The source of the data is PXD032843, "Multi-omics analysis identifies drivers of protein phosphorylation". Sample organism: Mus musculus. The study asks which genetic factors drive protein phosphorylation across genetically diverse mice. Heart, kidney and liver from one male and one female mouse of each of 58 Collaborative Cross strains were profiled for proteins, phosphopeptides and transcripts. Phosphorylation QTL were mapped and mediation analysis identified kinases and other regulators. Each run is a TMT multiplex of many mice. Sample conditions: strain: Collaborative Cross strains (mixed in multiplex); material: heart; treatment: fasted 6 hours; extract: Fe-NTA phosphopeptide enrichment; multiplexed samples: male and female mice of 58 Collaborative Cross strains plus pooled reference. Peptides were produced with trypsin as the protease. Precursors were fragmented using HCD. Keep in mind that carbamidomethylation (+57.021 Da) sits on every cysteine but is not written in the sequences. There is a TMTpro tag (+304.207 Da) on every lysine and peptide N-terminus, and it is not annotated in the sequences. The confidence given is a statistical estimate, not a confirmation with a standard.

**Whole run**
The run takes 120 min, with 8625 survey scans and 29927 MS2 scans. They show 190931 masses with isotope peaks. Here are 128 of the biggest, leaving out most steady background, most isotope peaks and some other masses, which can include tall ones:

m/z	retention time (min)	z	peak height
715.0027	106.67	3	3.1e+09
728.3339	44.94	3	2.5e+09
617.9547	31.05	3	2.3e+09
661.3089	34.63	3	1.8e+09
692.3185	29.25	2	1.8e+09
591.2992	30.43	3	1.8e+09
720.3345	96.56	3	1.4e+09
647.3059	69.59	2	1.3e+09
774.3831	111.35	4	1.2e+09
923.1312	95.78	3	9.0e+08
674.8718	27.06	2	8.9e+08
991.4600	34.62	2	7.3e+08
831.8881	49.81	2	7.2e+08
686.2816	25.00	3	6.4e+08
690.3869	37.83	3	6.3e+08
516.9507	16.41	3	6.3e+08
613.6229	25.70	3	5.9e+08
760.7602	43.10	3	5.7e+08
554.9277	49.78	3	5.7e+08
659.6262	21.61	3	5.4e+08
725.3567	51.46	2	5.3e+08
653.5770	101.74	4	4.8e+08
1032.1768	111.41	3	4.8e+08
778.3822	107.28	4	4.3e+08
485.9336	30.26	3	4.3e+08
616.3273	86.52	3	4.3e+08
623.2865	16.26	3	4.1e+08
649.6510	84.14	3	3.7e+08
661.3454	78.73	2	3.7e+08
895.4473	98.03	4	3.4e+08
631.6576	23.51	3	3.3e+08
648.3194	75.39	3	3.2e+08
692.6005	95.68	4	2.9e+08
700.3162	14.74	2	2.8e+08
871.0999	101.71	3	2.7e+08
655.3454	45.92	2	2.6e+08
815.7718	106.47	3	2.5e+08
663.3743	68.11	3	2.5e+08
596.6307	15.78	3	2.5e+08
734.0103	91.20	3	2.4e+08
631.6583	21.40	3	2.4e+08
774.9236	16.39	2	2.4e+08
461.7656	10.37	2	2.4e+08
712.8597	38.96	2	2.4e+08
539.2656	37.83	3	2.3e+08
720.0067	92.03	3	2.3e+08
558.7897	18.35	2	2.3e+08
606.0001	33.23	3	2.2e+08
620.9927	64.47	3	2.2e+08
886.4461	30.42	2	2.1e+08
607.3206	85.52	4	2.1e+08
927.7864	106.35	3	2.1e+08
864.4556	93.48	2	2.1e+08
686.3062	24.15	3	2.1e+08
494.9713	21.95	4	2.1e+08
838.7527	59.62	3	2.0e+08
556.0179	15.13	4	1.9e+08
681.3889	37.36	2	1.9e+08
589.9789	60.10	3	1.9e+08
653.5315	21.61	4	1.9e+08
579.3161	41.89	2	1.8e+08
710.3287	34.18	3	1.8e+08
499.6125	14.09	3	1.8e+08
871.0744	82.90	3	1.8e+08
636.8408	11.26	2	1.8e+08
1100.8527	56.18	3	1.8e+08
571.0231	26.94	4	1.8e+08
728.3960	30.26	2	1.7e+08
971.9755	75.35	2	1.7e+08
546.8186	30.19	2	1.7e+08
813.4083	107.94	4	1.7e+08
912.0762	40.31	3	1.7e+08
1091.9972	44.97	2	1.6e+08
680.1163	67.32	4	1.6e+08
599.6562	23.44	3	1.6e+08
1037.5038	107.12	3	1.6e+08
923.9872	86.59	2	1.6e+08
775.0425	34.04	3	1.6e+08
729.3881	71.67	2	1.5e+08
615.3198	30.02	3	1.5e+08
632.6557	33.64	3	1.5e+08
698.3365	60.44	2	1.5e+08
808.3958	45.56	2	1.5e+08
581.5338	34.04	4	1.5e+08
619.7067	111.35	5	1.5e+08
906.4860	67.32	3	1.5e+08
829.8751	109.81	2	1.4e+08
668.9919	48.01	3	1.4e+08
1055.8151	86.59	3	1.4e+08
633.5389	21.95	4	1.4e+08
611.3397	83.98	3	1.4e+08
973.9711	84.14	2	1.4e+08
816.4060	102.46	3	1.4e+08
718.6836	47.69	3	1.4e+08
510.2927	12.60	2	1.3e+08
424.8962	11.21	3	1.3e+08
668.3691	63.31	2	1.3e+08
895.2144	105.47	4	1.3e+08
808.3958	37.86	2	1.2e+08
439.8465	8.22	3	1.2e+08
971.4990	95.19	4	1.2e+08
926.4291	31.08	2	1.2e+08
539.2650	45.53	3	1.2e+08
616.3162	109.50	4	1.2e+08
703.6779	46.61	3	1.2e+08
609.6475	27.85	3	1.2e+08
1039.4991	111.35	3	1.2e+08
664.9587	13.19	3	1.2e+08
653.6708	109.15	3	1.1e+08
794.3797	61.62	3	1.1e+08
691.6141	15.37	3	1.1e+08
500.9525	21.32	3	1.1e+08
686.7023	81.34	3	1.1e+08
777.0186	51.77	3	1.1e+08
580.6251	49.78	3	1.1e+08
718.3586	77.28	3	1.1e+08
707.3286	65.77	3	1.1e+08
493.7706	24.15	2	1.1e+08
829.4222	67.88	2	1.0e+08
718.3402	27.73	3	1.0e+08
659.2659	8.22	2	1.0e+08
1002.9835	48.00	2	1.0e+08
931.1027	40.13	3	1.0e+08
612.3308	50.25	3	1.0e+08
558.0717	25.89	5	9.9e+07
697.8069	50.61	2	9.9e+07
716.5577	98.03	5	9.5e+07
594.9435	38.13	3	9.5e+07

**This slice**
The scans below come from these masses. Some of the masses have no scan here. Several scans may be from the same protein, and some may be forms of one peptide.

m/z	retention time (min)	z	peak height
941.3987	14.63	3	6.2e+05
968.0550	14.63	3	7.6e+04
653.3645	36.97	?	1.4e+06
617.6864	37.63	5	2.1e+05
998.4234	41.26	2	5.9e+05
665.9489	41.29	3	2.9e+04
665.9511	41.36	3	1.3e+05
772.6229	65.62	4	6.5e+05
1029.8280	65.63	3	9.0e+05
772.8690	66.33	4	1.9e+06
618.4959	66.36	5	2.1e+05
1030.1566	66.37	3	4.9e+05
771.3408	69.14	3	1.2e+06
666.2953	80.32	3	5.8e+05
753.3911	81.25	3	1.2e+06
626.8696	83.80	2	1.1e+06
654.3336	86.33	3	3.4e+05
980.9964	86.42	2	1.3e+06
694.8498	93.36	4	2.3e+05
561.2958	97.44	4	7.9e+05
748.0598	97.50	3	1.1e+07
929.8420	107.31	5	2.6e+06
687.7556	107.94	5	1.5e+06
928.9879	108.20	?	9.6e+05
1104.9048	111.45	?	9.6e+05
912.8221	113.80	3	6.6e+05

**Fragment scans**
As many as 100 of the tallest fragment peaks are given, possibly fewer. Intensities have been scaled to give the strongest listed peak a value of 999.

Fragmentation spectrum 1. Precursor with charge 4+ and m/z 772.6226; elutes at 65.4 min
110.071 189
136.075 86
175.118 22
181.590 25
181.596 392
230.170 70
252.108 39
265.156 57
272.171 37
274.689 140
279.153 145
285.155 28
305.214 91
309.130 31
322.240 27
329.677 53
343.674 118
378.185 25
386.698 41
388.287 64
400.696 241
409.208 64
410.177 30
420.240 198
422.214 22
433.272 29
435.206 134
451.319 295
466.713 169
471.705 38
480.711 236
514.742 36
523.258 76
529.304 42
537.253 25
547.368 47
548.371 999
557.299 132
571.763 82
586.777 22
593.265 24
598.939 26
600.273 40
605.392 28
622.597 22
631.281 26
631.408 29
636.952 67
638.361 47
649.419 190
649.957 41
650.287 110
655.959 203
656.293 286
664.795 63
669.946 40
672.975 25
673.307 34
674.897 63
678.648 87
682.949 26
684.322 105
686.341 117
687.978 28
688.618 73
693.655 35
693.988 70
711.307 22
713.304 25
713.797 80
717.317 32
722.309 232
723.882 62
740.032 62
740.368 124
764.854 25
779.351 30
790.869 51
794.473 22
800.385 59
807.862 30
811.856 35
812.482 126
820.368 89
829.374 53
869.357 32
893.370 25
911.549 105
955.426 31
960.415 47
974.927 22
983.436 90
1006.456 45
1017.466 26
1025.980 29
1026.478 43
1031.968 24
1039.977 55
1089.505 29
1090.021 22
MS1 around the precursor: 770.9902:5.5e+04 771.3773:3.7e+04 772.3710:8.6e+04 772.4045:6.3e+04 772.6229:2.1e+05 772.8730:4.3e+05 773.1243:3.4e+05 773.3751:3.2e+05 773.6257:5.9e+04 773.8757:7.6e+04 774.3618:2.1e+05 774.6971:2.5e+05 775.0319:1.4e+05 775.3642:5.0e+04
Interpretation: DHENCIS[+79.9663]GEDITHNGIVYTPK
Probability: 0.99
Protein: Pregnancy zone protein (Pzp, Q61838)
Ions assigned: 110.071 (immonium H), 136.075 (immonium Y), 252.108 (internal HN), 274.689 (y2(2+)), 279.153 (b2(2+)), 285.155 (internal NGI), 305.214 (cleaved tag), 309.130 (internal HNG), 343.674 (b3(2+)), 400.696 (b4(2+)), 410.177 (internal THNG), 420.240 (b1), 422.214 (internal HNGI), 451.319 (y1), 471.705 (b5-H2O(2+)), 480.711 (b5(2+)), 529.304 (a2), 537.253 (b6(2+)), 548.371 (y2), 557.299 (b2), 571.763 (b7-H3PO4(2+)), 600.273 (b8-H3PO4(2+)), 631.408 (y3-H2O), 649.419 (y3), 664.795 (b9-H3PO4(2+)), 686.341 (b3), 688.618 (b15(3+)), 722.309 (b10-H3PO4(2+)), 794.473 (y4-H2O), 800.385 (b4), 812.482 (y4), 829.374 (b12-H3PO4(2+)), 869.357 (b12-H2O(2+)), 911.549 (y5), 960.415 (b5), 983.436 (b15-H3PO4(2+)), 1039.977 (b16-H3PO4(2+)), 1089.505 (b17-H3PO4(2+))

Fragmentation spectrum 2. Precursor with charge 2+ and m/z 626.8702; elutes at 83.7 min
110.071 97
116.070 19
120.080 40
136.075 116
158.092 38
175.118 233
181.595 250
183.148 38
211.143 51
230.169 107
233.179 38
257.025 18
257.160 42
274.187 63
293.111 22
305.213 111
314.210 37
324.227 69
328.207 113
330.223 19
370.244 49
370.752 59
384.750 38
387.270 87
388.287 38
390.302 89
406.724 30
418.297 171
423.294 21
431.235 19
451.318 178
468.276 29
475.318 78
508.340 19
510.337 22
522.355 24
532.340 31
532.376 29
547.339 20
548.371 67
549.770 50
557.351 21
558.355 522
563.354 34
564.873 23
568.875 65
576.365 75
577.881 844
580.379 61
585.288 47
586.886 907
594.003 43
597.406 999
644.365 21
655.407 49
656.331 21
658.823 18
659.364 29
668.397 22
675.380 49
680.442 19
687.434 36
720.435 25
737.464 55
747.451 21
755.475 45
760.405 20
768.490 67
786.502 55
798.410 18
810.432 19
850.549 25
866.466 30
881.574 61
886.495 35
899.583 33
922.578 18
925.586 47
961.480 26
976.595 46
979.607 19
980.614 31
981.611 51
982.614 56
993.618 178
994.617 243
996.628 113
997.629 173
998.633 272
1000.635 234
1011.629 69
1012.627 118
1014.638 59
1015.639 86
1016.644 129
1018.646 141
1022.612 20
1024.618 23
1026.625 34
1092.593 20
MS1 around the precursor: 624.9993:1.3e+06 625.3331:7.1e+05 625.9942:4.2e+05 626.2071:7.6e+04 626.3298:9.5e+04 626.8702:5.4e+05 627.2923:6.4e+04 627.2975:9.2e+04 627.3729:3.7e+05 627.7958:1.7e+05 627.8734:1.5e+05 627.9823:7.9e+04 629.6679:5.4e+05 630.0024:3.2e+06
Interpretation: LGT[+79.9663]PLLVR
Probability: 0.99
Protein: Partitioning defective 3 homolog B (Pard3b, Q9CSB4)
Ions assigned: 158.092 (y1-NH3), 175.118 (y1), 257.160 (y2-NH3), 274.187 (y2), 305.213 (cleaved tag), 324.227 (internal PLL), 370.244 (y3-NH3), 387.270 (y3), 390.302 (a1), 418.297 (b1), 423.294 (internal PLLV), 475.318 (b2), 558.355 (b3-H3PO4), 577.881 (parent-H3PO4(2+)), 580.379 (y5-NH3), 597.406 (y5), 655.407 (b4-H3PO4), 656.331 (b3), 680.442 (y6-H3PO4), 737.464 (y7-H3PO4), 760.405 (y6-H2O), 768.490 (b5-H3PO4), 866.466 (b5), 881.574 (b6-H3PO4)

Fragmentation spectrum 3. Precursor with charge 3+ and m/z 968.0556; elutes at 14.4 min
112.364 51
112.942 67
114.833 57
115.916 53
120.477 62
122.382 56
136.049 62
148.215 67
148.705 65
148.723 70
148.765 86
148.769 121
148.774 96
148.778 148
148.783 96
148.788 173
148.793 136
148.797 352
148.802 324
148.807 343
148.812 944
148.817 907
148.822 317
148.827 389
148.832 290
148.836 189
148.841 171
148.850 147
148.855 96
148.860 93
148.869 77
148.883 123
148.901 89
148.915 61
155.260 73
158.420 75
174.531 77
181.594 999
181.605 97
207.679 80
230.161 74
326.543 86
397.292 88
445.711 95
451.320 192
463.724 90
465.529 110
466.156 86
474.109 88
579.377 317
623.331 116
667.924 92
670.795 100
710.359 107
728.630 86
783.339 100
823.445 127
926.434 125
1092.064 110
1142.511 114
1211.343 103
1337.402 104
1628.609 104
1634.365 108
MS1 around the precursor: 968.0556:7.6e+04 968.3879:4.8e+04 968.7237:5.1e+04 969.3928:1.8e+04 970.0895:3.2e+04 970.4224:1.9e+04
Interpretation: SSSGSTDSEES[+79.9663]TDS[+79.9663]EEEDGAK
Probability: 0.45
Could also be: SSSGSTDSEES[+79.9663]T[+79.9663]DSEEEDGAK (0.25); SSSGSTDSEEST[+79.9663]DS[+79.9663]EEEDGAK (0.10)
Protein: Serine/threonine-protein phosphatase 6 regulatory subunit 3 (Ppp6r3, Q922D4), if the peptide is right
Ions assigned for the first candidate: 451.320 (y1), 579.377 (y3), 623.331 (b4), 710.359 (b5), 823.445 (y5), 926.434 (b7), 1142.511 (b9)

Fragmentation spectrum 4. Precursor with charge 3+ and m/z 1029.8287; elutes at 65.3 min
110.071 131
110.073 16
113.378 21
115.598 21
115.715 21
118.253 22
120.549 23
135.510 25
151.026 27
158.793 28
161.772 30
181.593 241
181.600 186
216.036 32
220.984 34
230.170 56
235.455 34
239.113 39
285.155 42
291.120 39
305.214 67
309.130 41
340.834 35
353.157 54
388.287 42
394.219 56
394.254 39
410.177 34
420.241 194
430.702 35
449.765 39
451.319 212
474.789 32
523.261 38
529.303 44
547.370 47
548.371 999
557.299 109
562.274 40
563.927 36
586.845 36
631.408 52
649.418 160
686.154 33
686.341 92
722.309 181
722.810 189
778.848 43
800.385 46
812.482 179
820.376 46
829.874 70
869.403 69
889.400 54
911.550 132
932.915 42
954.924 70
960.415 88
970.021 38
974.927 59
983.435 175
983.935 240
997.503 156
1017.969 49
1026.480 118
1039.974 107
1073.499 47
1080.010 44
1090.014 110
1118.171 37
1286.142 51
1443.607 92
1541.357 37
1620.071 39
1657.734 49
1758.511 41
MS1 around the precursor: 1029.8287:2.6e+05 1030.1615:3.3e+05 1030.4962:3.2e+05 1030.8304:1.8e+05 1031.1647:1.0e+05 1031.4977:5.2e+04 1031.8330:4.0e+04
The same neutral mass as scan 1, at another charge and at about the same time. Recurring here: that scan's b3, b4, b5, y1, y2, y3, y4 and y5.
Interpretation: DHENCIS[+79.9663]GEDITHNGIVYTPK
Probability: 0.99
Protein: Pregnancy zone protein (Pzp, Q61838)
Ions assigned: 110.071 (immonium H), 239.113 (internal TH), 285.155 (internal NGI), 305.214 (cleaved tag), 309.130 (internal HNG), 353.157 (internal THN), 410.177 (internal THNG), 420.241 (b1), 451.319 (y1), 529.303 (a2), 548.371 (y2), 557.299 (b2), 631.408 (y3-H2O), 649.418 (y3), 686.341 (b3), 722.309 (b10-H3PO4(2+)), 722.810 (b10-H3PO4(2+) 13C), 778.848 (b11-H3PO4(2+)), 800.385 (b4), 812.482 (y4), 911.550 (y5), 954.924 (b14-H3PO4(2+)), 960.415 (b5), 983.435 (b15-H3PO4(2+)), 983.935 (b15-H3PO4(2+) 13C), 1039.974 (b16-H3PO4(2+)), 1073.499 (b6), 1443.607 (b10-H3PO4), 1657.734 (b12-H3PO4)

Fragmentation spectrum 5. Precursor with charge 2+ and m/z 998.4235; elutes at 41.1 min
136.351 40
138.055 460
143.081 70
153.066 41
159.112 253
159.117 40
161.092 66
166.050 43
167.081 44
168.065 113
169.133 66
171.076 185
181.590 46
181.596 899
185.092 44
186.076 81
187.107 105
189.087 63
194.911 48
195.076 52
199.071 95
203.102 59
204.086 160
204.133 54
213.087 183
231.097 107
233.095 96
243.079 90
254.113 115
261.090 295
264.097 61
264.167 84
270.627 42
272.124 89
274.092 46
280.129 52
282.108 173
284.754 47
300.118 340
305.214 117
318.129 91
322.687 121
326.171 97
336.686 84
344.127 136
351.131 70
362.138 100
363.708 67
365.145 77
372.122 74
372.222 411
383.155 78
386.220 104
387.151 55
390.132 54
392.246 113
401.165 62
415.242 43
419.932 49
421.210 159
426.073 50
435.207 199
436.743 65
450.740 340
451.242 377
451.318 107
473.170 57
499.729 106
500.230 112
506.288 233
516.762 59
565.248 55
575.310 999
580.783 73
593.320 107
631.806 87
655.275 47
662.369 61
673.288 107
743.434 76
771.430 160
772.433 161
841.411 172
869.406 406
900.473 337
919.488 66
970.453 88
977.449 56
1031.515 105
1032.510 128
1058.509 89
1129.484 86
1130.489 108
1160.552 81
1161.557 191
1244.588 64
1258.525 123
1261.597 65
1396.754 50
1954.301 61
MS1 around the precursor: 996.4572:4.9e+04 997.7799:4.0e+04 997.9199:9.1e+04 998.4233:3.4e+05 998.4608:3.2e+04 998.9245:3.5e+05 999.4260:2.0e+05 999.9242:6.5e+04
Interpretation: SNS[+79.9663]PVEMETSTESVD
Probability: 0.98
Protein: Serine/threonine-protein phosphatase 6 regulatory subunit 3 (Ppp6r3, Q922D4)
Ions assigned: 300.118 (internal ETS-H2O), 305.214 (cleaved tag), 318.129 (internal ETS), 326.171 (internal PVE), 344.127 (internal MET-H2O), 362.138 (internal MET), 372.122 (internal EME-H2O), 390.132 (internal EME), 392.246 (b1), 506.288 (b2), 575.310 (b3-H3PO4), 655.275 (b3-H2O), 673.288 (b3), 771.430 (b5-H3PO4), 772.433 (b5-H3PO4 13C), 841.411 (a5), 869.406 (b5), 900.473 (b6-H3PO4), 1031.515 (b7-H3PO4), 1032.510 (b7-H3PO4 13C), 1129.484 (b7), 1130.489 (b7 13C), 1160.552 (b8-H3PO4), 1258.525 (b8), 1261.597 (b9-H3PO4)

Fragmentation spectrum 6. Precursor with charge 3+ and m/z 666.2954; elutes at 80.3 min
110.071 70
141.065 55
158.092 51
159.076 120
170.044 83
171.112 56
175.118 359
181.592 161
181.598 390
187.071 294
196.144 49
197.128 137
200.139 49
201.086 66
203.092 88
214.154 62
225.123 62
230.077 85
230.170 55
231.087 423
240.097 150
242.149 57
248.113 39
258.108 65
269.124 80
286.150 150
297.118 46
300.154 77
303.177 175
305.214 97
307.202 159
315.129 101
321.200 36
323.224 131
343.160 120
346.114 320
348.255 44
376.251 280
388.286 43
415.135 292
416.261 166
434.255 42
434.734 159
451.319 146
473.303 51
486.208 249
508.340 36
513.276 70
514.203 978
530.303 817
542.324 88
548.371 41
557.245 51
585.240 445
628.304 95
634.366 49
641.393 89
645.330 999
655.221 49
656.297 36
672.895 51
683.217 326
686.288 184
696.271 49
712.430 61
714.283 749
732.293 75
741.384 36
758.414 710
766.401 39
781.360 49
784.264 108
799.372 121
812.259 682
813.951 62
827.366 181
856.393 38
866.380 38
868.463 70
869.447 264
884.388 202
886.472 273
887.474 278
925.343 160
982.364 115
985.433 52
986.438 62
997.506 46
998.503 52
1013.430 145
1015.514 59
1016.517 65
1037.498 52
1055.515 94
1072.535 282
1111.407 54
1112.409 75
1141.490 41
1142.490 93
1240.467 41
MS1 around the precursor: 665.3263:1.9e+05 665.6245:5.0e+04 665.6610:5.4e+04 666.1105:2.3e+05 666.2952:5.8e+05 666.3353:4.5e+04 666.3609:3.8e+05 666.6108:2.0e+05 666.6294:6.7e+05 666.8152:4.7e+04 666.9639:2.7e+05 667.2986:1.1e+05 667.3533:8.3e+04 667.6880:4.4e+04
Interpretation: no reliable match

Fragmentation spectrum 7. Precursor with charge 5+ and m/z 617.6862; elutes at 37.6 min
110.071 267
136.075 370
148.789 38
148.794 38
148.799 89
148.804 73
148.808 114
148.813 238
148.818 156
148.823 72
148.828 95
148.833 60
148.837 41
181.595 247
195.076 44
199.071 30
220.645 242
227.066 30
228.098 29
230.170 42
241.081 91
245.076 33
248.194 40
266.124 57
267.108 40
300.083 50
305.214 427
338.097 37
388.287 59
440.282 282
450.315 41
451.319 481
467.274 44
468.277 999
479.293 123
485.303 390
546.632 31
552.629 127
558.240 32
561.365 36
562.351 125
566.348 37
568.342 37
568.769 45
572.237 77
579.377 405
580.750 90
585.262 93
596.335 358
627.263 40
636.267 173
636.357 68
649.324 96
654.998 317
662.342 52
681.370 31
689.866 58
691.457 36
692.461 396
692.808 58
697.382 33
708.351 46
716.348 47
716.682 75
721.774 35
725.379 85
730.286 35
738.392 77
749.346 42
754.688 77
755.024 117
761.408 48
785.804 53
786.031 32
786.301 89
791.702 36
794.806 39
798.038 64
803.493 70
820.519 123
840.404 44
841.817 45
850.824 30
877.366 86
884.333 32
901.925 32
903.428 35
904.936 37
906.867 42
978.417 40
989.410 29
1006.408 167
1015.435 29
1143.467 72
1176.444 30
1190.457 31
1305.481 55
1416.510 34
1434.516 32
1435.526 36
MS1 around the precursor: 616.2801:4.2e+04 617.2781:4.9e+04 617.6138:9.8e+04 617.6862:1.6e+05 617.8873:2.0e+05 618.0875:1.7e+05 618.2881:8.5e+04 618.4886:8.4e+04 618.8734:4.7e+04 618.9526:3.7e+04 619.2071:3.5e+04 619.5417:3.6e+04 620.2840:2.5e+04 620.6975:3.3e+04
Interpretation: YQEDS[+79.9663]DPERSDYEEHQLQK
Probability: 0.80
Could also be: YQEDSDPERS[+79.9663]DYEEHQLQK (0.15)
Protein: RNA demethylase ALKBH5 (Alkbh5, Q3TSG4)
Ions assigned for the first candidate: 110.071 (immonium H), 136.075 (immonium Y), 227.066 (internal ED-H2O), 245.076 (internal ED), 266.124 (internal HQ), 267.108 (internal EH), 305.214 (cleaved tag), 440.282 (a1), 451.319 (y1), 468.277 (b1), 479.293 (y5(2+)), 561.365 (y2-H2O), 562.351 (y2-NH3), 568.342 (a2), 579.377 (y2), 585.262 (internal PERSD), 596.335 (b2), 654.998 (y13(3+)), 689.866 (y8(2+)), 692.461 (y3), 697.382 (a3), 708.351 (b3-NH3), 725.379 (b3), 803.493 (y4-NH3), 820.519 (y4), 840.404 (b4), 1015.435 (b14-H3PO4(2+))

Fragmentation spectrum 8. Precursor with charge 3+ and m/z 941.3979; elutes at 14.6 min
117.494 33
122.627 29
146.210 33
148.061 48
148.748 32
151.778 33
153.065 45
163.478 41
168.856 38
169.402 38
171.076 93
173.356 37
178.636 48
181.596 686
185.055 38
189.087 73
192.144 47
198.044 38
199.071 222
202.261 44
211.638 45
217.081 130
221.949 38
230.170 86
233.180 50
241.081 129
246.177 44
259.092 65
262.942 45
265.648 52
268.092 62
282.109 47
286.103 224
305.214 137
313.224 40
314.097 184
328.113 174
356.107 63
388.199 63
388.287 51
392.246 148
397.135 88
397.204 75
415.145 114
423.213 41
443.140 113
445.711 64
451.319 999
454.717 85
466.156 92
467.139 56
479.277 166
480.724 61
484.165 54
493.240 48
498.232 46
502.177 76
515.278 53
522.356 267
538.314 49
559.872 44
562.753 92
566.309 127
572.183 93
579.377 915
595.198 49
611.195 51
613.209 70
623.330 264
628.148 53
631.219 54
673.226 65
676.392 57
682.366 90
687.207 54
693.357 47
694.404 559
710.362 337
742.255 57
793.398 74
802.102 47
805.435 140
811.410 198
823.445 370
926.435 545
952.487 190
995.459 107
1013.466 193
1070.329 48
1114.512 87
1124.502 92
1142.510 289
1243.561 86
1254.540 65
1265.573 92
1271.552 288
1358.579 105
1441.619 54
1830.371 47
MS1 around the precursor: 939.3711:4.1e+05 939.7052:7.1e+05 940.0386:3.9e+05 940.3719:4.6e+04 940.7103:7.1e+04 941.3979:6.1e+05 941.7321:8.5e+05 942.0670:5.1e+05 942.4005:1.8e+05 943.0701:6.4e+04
Interpretation: SSSGSTDSEESTDS[+79.9663]EEEDGAK
Probability: 0.85
Could also be: SSSGSTDSEEST[+79.9663]DSEEEDGAK (0.10)
Protein: Serine/threonine-protein phosphatase 6 regulatory subunit 3 (Ppp6r3, Q922D4)
Ions assigned for the first candidate: 171.076 (internal ST-H2O), 189.087 (internal ST), 199.071 (internal TD-H2O), 217.081 (internal TD), 241.081 (internal EE-H2O), 259.092 (internal EE), 305.214 (cleaved tag), 392.246 (b1), 451.319 (y1), 479.277 (b2), 522.356 (y2), 538.314 (a3), 566.309 (b3), 579.377 (y3), 623.330 (b4), 676.392 (y4-H2O), 682.366 (a5), 694.404 (y4), 710.362 (b5), 793.398 (b6-H2O), 805.435 (y5-H2O), 811.410 (b6), 823.445 (y5), 926.435 (b7), 952.487 (y6), 995.459 (b8-H2O), 1013.466 (b8), 1114.512 (a9), 1124.502 (b9-H2O), 1142.510 (b9), 1243.561 (a10), 1265.573 (y9-H3PO4), 1271.552 (b10), 1358.579 (b11), 1441.619 (b12-H2O)

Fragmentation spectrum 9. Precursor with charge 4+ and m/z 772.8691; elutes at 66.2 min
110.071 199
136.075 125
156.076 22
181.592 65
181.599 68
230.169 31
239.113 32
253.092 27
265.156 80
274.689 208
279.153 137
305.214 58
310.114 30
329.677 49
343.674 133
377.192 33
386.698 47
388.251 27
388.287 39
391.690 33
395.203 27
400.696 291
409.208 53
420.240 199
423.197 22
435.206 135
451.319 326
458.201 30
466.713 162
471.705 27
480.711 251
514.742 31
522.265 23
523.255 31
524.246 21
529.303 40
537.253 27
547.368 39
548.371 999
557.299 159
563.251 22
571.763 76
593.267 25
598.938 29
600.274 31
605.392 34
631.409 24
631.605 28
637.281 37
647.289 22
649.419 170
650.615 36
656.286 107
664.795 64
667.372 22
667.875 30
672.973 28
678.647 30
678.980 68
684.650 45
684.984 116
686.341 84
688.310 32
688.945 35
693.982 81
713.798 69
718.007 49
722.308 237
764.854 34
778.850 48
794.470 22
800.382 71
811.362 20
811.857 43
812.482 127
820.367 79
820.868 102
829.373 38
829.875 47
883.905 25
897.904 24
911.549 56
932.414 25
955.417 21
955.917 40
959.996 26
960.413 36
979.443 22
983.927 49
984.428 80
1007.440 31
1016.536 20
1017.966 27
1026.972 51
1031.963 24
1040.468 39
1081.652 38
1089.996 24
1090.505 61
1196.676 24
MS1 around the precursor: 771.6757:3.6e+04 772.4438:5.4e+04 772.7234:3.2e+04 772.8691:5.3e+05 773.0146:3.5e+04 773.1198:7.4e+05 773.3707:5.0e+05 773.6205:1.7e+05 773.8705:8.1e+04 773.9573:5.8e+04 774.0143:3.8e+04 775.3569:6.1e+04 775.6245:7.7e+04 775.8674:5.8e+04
Compared with scan 4, the neutral mass is about 0.98 Da heavier. Shared peaks include that scan's b3, b4, b5, y1, y2, y3, y4 and y5.
Interpretation: DHENCIS[+79.9663]GEDITHN[+0.9840]GIVYTPK
Probability: 0.90
Protein: Pregnancy zone protein (Pzp, Q61838)
Ions assigned: 110.071 (immonium H), 136.075 (immonium Y), 239.113 (internal TH), 253.092 (internal HN[+0.9840]), 274.689 (y2(2+)), 279.153 (b2(2+)), 305.214 (cleaved tag), 310.114 (internal HN[+0.9840]G), 343.674 (b3(2+)), 391.690 (b4-H2O(2+)), 400.696 (b4(2+)), 420.240 (b1), 423.197 (internal HN[+0.9840]GI), 451.319 (y1), 471.705 (b5-H2O(2+)), 480.711 (b5(2+)), 529.303 (a2), 537.253 (b6(2+)), 548.371 (y2), 557.299 (b2), 571.763 (b7-H3PO4(2+)), 600.274 (b8-H3PO4(2+)), 631.409 (y3-H2O), 649.419 (y3), 664.795 (b9-H3PO4(2+)), 667.372 (y9(2+)), 667.875 (y9(2+) 13C), 686.341 (b3), 688.945 (b15(3+)), 722.308 (b10-H3PO4(2+)), 778.850 (b11-H3PO4(2+)), 794.470 (y4-H2O), 800.382 (b4), 812.482 (y4), 829.373 (b12-H3PO4(2+)), 829.875 (b12-H3PO4(2+) 13C), 897.904 (b13-H3PO4(2+)), 911.549 (y5), 932.414 (a5), 955.417 (b14-H3PO4(2+)), 955.917 (b14-H3PO4(2+) 13C), 960.413 (b5), 983.927 (b15-H3PO4(2+)), 984.428 (b15-H3PO4(2+) 13C), 1040.468 (b16-H3PO4(2+)), 1081.652 (y7), 1089.996 (b17-H3PO4(2+)), 1196.676 (y8)

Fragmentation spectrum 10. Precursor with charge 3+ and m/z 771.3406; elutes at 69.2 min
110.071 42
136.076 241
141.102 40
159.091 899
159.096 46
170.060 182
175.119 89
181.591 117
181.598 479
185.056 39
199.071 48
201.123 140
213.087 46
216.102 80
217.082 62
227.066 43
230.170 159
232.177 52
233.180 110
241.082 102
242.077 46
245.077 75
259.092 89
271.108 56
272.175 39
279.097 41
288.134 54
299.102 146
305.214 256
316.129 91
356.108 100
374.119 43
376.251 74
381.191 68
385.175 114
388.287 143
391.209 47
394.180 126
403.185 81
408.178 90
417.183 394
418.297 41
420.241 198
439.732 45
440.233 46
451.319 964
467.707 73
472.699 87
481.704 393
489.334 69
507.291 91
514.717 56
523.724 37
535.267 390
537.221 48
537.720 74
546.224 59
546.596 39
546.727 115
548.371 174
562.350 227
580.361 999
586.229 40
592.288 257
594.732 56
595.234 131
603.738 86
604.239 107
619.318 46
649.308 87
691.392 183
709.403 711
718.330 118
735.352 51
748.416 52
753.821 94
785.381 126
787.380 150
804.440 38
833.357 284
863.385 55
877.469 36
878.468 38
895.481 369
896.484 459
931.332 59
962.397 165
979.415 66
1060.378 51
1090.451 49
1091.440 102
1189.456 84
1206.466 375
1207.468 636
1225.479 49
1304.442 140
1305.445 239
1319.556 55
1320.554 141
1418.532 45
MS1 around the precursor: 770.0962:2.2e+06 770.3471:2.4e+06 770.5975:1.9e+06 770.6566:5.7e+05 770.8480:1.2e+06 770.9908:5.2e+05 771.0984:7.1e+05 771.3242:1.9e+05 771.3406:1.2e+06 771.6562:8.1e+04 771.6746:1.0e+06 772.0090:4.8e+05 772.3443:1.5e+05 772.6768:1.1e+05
Interpretation: DDGGS[+79.9663]DEEDIWEEK
Probability: 0.99
Protein: Serine/threonine-protein phosphatase 6 regulatory subunit 3 (Ppp6r3, Q922D4)
Ions assigned: 159.091 (immonium W), 217.082 (internal DE-CO), 227.066 (internal DE-H2O), 241.082 (internal EE-H2O), 245.077 (internal DE), 259.092 (internal EE), 288.134 (internal WE-CO), 305.214 (cleaved tag), 316.129 (internal WE), 356.108 (internal DEE-H2O), 374.119 (internal DEE), 420.241 (b1), 439.732 (y4-NH3(2+)), 440.233 (y4-NH3(2+) 13C), 451.319 (y1), 535.267 (b2), 562.350 (y2-H2O), 580.361 (y2), 592.288 (b3), 649.308 (b4), 691.392 (y3-H2O), 709.403 (y3), 718.330 (b5-H3PO4), 833.357 (b6-H3PO4), 877.469 (y4-H2O), 878.468 (y4-H2O 13C), 895.481 (y4), 931.332 (b6), 962.397 (b7-H3PO4), 1060.378 (b7), 1091.440 (b8-H3PO4), 1206.466 (b9-H3PO4), 1304.442 (b9), 1319.556 (b10-H3PO4)

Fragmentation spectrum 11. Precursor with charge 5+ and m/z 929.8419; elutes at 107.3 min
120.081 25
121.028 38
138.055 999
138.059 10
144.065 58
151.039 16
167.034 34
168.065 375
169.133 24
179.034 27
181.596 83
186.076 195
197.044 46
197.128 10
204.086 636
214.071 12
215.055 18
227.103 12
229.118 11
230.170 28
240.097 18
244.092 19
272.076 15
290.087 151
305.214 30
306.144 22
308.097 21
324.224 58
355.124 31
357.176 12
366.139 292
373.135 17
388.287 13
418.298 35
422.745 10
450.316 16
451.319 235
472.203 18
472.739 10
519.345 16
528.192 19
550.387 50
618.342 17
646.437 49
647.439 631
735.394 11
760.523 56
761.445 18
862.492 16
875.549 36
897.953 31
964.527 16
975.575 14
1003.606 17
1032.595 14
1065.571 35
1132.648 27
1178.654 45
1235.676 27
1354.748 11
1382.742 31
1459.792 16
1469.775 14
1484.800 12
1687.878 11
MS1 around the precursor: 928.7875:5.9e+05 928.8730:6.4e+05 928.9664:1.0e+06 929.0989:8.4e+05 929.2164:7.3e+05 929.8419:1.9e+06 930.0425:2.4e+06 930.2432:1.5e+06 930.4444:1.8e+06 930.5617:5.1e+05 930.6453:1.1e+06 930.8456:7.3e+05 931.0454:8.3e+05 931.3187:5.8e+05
Interpretation: unknown

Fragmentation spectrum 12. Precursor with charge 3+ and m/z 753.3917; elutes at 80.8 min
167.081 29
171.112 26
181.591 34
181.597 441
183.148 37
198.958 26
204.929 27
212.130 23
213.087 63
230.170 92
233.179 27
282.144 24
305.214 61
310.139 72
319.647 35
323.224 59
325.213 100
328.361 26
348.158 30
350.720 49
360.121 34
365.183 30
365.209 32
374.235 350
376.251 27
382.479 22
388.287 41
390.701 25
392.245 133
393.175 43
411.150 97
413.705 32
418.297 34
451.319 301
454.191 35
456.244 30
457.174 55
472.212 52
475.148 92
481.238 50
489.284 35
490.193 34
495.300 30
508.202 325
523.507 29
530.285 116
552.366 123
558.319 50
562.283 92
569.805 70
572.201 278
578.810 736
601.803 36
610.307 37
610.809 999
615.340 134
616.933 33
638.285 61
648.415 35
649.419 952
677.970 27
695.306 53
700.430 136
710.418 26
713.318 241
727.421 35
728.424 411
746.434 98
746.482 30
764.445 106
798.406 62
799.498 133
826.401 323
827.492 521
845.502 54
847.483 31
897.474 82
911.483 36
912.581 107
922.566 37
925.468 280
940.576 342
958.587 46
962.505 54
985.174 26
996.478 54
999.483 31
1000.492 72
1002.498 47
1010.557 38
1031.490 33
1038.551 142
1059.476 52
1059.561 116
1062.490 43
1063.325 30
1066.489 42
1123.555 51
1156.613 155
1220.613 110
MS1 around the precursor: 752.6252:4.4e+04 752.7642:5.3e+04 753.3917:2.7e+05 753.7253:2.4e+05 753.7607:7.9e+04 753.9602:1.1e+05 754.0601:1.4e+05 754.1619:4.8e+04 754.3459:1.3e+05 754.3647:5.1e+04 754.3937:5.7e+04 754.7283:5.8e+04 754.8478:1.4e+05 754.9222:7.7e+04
Interpretation: S[+79.9663]PSGLVLPPDM[+15.9949]DPTK
Probability: 0.95
Protein: Isoform 4 of Sorbin and SH3 domain-containing protein 1 (Sorbs1, Q62417-4)
Ions assigned: 171.112 (internal GL), 213.087 (internal PD), 305.214 (cleaved tag), 310.139 (internal PPD), 325.213 (y3(2+)), 360.121 (internal PDM[+15.9949]), 451.319 (y1), 456.244 (y5(2+)), 457.174 (internal PPDM[+15.9949]), 472.212 (b1), 475.148 (internal PDM[+15.9949]D), 530.285 (y7-CH4SO(2+)), 552.366 (y2), 558.319 (b3-H3PO4), 562.283 (y7(2+)), 572.201 (internal PPDM[+15.9949]D), 578.810 (y8-CH4SO(2+)), 601.803 (y8-H2O(2+)), 610.809 (y8(2+)), 615.340 (b4-H3PO4), 638.285 (b3-H2O), 649.419 (y3), 695.306 (b4-H2O), 713.318 (b4), 728.424 (b5-H3PO4), 746.434 (y4-H2O), 764.445 (y4), 798.406 (a5), 826.401 (b5), 827.492 (b6-H3PO4), 847.483 (y5-CH4SO), 897.474 (a6), 911.483 (y5), 925.468 (b6), 940.576 (b7-H3PO4), 962.505 (y6-CH4SO), 1010.557 (a7), 1038.551 (b7), 1059.561 (y7-CH4SO), 1123.555 (y7), 1156.613 (y8-CH4SO), 1220.613 (y8)

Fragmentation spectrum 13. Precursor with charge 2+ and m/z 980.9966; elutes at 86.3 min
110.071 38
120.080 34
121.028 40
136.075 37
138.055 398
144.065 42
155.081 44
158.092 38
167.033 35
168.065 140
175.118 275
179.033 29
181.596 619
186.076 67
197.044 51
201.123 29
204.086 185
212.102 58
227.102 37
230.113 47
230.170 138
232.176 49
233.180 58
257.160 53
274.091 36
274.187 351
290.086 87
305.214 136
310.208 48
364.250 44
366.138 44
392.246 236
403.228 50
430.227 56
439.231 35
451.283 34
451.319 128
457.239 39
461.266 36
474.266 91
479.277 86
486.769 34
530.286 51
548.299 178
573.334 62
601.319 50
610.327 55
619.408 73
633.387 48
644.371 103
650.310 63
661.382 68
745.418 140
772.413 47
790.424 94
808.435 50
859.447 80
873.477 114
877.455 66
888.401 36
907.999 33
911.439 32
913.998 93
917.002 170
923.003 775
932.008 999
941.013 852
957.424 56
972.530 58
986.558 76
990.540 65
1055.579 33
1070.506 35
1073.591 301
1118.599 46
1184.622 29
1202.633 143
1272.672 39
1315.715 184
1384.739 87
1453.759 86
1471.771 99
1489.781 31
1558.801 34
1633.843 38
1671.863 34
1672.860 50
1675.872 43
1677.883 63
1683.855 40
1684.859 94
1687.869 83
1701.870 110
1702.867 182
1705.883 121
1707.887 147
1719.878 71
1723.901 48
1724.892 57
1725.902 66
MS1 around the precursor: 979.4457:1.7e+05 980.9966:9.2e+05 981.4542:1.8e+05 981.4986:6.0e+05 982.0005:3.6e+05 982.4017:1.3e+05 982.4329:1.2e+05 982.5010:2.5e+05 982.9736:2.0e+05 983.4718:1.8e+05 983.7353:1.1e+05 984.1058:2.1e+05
Interpretation: SSS[+79.9663]LESLQTAVAEVR
Probability: 0.99
Protein: Partitioning defective 3 homolog B (Pard3b, Q9CSB4)
Ions assigned: 158.092 (y1-NH3), 175.118 (y1), 257.160 (y2-NH3), 274.187 (y2), 305.214 (cleaved tag), 364.250 (a1), 392.246 (b1), 403.228 (y3), 430.227 (internal SLQT), 451.283 (a2), 457.239 (y4-NH3), 461.266 (b2-H2O), 474.266 (y4), 479.277 (b2), 548.299 (b3-H3PO4), 573.334 (y5), 644.371 (y6), 661.382 (b4-H3PO4), 745.418 (y7), 790.424 (b5-H3PO4), 873.477 (y8), 877.455 (b6-H3PO4), 888.401 (b5), 932.008 (parent-H3PO4(2+)), 957.424 (b6-H2O), 986.558 (y9), 990.540 (b7-H3PO4), 1055.579 (y10-H2O), 1070.506 (b7-H2O), 1073.591 (y10), 1118.599 (b8-H3PO4), 1184.622 (y11-H2O), 1202.633 (y11), 1315.715 (y12), 1384.739 (y13-H3PO4), 1471.771 (y14-H3PO4)

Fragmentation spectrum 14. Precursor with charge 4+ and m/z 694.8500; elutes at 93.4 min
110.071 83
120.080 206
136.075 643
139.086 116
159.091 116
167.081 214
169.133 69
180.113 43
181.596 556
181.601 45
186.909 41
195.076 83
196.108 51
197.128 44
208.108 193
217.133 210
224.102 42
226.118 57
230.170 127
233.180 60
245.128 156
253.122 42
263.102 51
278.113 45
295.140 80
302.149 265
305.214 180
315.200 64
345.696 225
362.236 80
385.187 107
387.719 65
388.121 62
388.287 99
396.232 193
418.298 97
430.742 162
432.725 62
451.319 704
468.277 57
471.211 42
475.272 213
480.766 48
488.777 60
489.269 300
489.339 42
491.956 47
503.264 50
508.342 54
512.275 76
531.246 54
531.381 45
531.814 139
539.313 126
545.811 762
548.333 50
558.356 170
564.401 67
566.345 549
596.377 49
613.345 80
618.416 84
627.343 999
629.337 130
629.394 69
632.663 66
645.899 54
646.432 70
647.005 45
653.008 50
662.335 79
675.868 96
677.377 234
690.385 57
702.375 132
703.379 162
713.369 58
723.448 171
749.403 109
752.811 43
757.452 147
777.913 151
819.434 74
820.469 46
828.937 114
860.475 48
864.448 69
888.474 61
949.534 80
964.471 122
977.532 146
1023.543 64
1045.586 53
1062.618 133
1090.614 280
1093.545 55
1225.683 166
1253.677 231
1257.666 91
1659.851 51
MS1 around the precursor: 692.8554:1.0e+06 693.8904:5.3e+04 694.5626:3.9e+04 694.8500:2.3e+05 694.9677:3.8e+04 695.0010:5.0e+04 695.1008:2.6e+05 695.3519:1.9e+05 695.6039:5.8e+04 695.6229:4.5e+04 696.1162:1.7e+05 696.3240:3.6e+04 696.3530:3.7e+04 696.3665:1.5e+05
Interpretation: RNDSSILYPFGTYS[+79.9663]PQDK
Probability: 0.99
Protein: Partitioning defective 3 homolog B (Pard3b, Q9CSB4)
Ions assigned: 120.080 (immonium F), 136.075 (immonium Y), 217.133 (internal PF-CO), 226.118 (internal PQ), 245.128 (internal PF), 302.149 (internal PFG), 305.214 (cleaved tag), 345.696 (b3(2+)), 387.719 (y4-NH3(2+)), 396.232 (y4(2+)), 430.742 (y5-H3PO4(2+)), 432.725 (b5(2+)), 451.319 (y1), 489.269 (b6(2+)), 512.275 (y6-H3PO4(2+)), 545.811 (b7(2+)), 548.333 (y2-H2O), 566.345 (y2), 627.343 (b8(2+)), 675.868 (b9(2+)), 677.377 (y3-NH3), 690.385 (b3), 713.369 (y10-H3PO4(2+)), 749.403 (b10(2+)), 777.913 (b11(2+)), 819.434 (b12-H2O(2+)), 860.475 (y5-H3PO4), 864.448 (b5), 949.534 (a6), 977.532 (b6), 1023.543 (y6-H3PO4), 1062.618 (a7), 1090.614 (b7), 1225.683 (a8), 1253.677 (b8)

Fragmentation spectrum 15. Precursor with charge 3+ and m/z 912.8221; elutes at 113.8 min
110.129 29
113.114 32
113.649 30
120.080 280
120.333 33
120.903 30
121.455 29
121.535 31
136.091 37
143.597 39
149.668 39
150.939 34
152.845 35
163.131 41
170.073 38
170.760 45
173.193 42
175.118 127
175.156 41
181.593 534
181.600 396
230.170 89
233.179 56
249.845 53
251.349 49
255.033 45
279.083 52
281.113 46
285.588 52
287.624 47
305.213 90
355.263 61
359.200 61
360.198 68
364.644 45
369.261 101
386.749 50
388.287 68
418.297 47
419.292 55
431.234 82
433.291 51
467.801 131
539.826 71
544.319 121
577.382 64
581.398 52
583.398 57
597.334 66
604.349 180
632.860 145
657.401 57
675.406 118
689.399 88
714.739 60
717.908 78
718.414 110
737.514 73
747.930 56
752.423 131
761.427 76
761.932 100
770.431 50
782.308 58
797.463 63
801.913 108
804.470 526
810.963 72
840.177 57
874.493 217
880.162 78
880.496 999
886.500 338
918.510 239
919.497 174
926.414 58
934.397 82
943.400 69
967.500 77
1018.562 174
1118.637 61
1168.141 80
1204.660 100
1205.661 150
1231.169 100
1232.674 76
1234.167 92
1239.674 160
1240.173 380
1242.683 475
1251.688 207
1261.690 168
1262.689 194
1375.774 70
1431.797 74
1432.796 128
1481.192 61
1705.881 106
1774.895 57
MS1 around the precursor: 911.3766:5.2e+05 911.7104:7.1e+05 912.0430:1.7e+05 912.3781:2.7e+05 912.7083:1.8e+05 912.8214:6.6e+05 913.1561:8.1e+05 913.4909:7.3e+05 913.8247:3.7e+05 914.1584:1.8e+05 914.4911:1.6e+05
Interpretation: KQS[+79.9663]GSEGLGSVVDFLLANAR
Probability: 0.90
Could also be: KQSGS[+79.9663]EGLGSVVDFLLANAR (0.05)
Protein: Mitochondrial dynamics protein MID49 (Mief2, Q5NCS9)
Ions assigned for the first candidate: 120.080 (immonium F), 175.118 (y1), 305.213 (cleaved tag), 360.198 (y3), 369.261 (b1(2+)), 431.234 (y4), 433.291 (b2(2+)), 467.801 (b3-H3PO4(2+)), 539.826 (b5-H3PO4(2+)), 544.319 (y5), 604.349 (b6-H3PO4(2+)), 632.860 (b7-H3PO4(2+)), 657.401 (y6), 689.399 (b8-H3PO4(2+)), 717.908 (b9-H3PO4(2+)), 718.414 (b9-H3PO4(2+) 13C), 737.514 (b1), 761.427 (b10-H3PO4(2+)), 761.932 (b10-H3PO4(2+) 13C), 804.470 (y7), 810.963 (b11-H3PO4(2+)), 880.162 (parent-H3PO4(3+)), 919.497 (y8), 1018.562 (y9), 1204.660 (y11), 1232.674 (b19-H3PO4(2+)), 1261.690 (y12), 1262.689 (y12 13C), 1431.797 (y14), 1432.796 (y14 13C)

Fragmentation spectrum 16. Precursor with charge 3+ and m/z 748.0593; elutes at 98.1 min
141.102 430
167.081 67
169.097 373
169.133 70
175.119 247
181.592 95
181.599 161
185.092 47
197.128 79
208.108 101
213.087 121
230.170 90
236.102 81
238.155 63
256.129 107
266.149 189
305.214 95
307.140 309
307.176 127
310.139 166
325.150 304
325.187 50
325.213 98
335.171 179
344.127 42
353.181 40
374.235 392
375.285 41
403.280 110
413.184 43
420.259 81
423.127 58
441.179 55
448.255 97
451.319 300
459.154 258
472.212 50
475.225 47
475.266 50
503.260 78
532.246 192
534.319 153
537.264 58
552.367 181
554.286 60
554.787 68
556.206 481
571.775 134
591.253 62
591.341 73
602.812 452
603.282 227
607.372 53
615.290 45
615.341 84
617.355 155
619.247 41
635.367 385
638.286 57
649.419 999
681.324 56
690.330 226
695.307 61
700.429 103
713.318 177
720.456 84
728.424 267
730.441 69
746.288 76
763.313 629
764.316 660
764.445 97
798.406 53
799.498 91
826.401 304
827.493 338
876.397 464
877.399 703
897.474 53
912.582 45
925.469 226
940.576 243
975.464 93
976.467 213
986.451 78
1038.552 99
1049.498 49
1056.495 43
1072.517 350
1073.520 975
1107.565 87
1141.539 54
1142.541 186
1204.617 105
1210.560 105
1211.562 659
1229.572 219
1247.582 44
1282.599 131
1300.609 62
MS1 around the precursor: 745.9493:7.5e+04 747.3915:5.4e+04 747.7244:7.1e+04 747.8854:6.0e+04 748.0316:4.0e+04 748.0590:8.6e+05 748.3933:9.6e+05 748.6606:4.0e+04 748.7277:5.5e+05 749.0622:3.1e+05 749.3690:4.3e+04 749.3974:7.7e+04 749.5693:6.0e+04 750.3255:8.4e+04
Compared with scan 12, this peptide measures about 16.00 Da lighter. Recurring here: that scan's b5, b6, b7, y1, y2, y3, y3(2+) and y4. Shifted by that mass, divided by the ion's charge: scan 12's y7 to 1107.565, y7(2+) to 554.286, y8 to 1204.617, y8(2+) to 602.812.
Interpretation: S[+79.9663]PSGLVLPPDMDPTK
Probability: 0.99
Protein: Isoform 4 of Sorbin and SH3 domain-containing protein 1 (Sorbs1, Q62417-4)
Ions assigned: 305.214 (cleaved tag), 310.139 (internal PPD), 325.213 (y3(2+)), 344.127 (internal PDM), 441.179 (internal PPDM), 451.319 (y1), 459.154 (internal PDMD), 472.212 (b1), 552.367 (y2), 554.286 (y7(2+)), 554.787 (y7(2+) 13C), 556.206 (internal PPDMD), 602.812 (y8(2+)), 615.341 (b4-H3PO4), 638.286 (b3-H2O), 649.419 (y3), 695.307 (b4-H2O), 713.318 (b4), 728.424 (b5-H3PO4), 764.445 (y4), 798.406 (a5), 826.401 (b5), 827.493 (b6-H3PO4), 897.474 (a6), 925.469 (b6), 940.576 (b7-H3PO4), 1038.552 (b7), 1107.565 (y7), 1204.617 (y8)

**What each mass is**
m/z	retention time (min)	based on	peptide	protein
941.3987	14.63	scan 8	SSSGSTDSEESTDS[+79.9663]EEEDGAK (site uncertain)	Ppp6r3
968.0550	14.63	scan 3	SSSGSTDSEES[+79.9663]TDS[+79.9663]EEEDGAK (only a guess)	Ppp6r3, if the peptide is right
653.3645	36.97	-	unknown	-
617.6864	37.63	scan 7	YQEDS[+79.9663]DPERSDYEEHQLQK (site uncertain)	Alkbh5
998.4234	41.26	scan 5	SNS[+79.9663]PVEMETSTESVD	Ppp6r3
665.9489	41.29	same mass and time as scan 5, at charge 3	SNS[+79.9663]PVEMETSTESVD	Ppp6r3
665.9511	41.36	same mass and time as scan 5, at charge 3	SNS[+79.9663]PVEMETSTESVD	Ppp6r3
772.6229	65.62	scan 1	DHENCIS[+79.9663]GEDITHNGIVYTPK	Pzp
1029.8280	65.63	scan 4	DHENCIS[+79.9663]GEDITHNGIVYTPK	Pzp
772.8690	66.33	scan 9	DHENCIS[+79.9663]GEDITHN[+0.9840]GIVYTPK	Pzp
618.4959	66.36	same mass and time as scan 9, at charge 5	DHENCIS[+79.9663]GEDITHN[+0.9840]GIVYTPK	Pzp
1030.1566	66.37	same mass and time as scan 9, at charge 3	DHENCIS[+79.9663]GEDITHN[+0.9840]GIVYTPK	Pzp
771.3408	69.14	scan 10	DDGGS[+79.9663]DEEDIWEEK	Ppp6r3
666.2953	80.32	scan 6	unknown	-
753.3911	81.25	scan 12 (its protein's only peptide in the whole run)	S[+79.9663]PSGLVLPPDM[+15.9949]DPTK	Sorbs1 (rests on one peptide)
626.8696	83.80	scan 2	LGT[+79.9663]PLLVR	Pard3b
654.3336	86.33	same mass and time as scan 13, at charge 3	SSS[+79.9663]LESLQTAVAEVR	Pard3b
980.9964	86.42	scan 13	SSS[+79.9663]LESLQTAVAEVR	Pard3b
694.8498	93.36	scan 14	RNDSSILYPFGTYS[+79.9663]PQDK	Pard3b
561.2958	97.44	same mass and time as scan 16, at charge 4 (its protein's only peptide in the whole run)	S[+79.9663]PSGLVLPPDMDPTK	Sorbs1 (rests on one peptide)
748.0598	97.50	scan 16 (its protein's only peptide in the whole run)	S[+79.9663]PSGLVLPPDMDPTK	Sorbs1 (rests on one peptide)
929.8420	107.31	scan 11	unknown	-
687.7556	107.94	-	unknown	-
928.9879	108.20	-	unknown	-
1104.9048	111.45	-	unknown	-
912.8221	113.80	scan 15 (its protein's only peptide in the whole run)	KQS[+79.9663]GSEGLGSVVDFLLANAR (site uncertain)	Mief2 (rests on one peptide)

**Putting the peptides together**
- Scans 2, 13 and 14: 3 peptides of Partitioning defective 3 homolog B (Pard3b, Q9CSB4). These scans cover residues 131-138, 622-639 and 744-758 of its 1203 residues.
- Scans 5, 8 and 10: 3 peptides of Serine/threonine-protein phosphatase 6 regulatory subunit 3 (Ppp6r3, Q922D4). These scans cover residues 584-597, 609-629 and 709-723 of its 844 residues. Scan 3 may belong here too.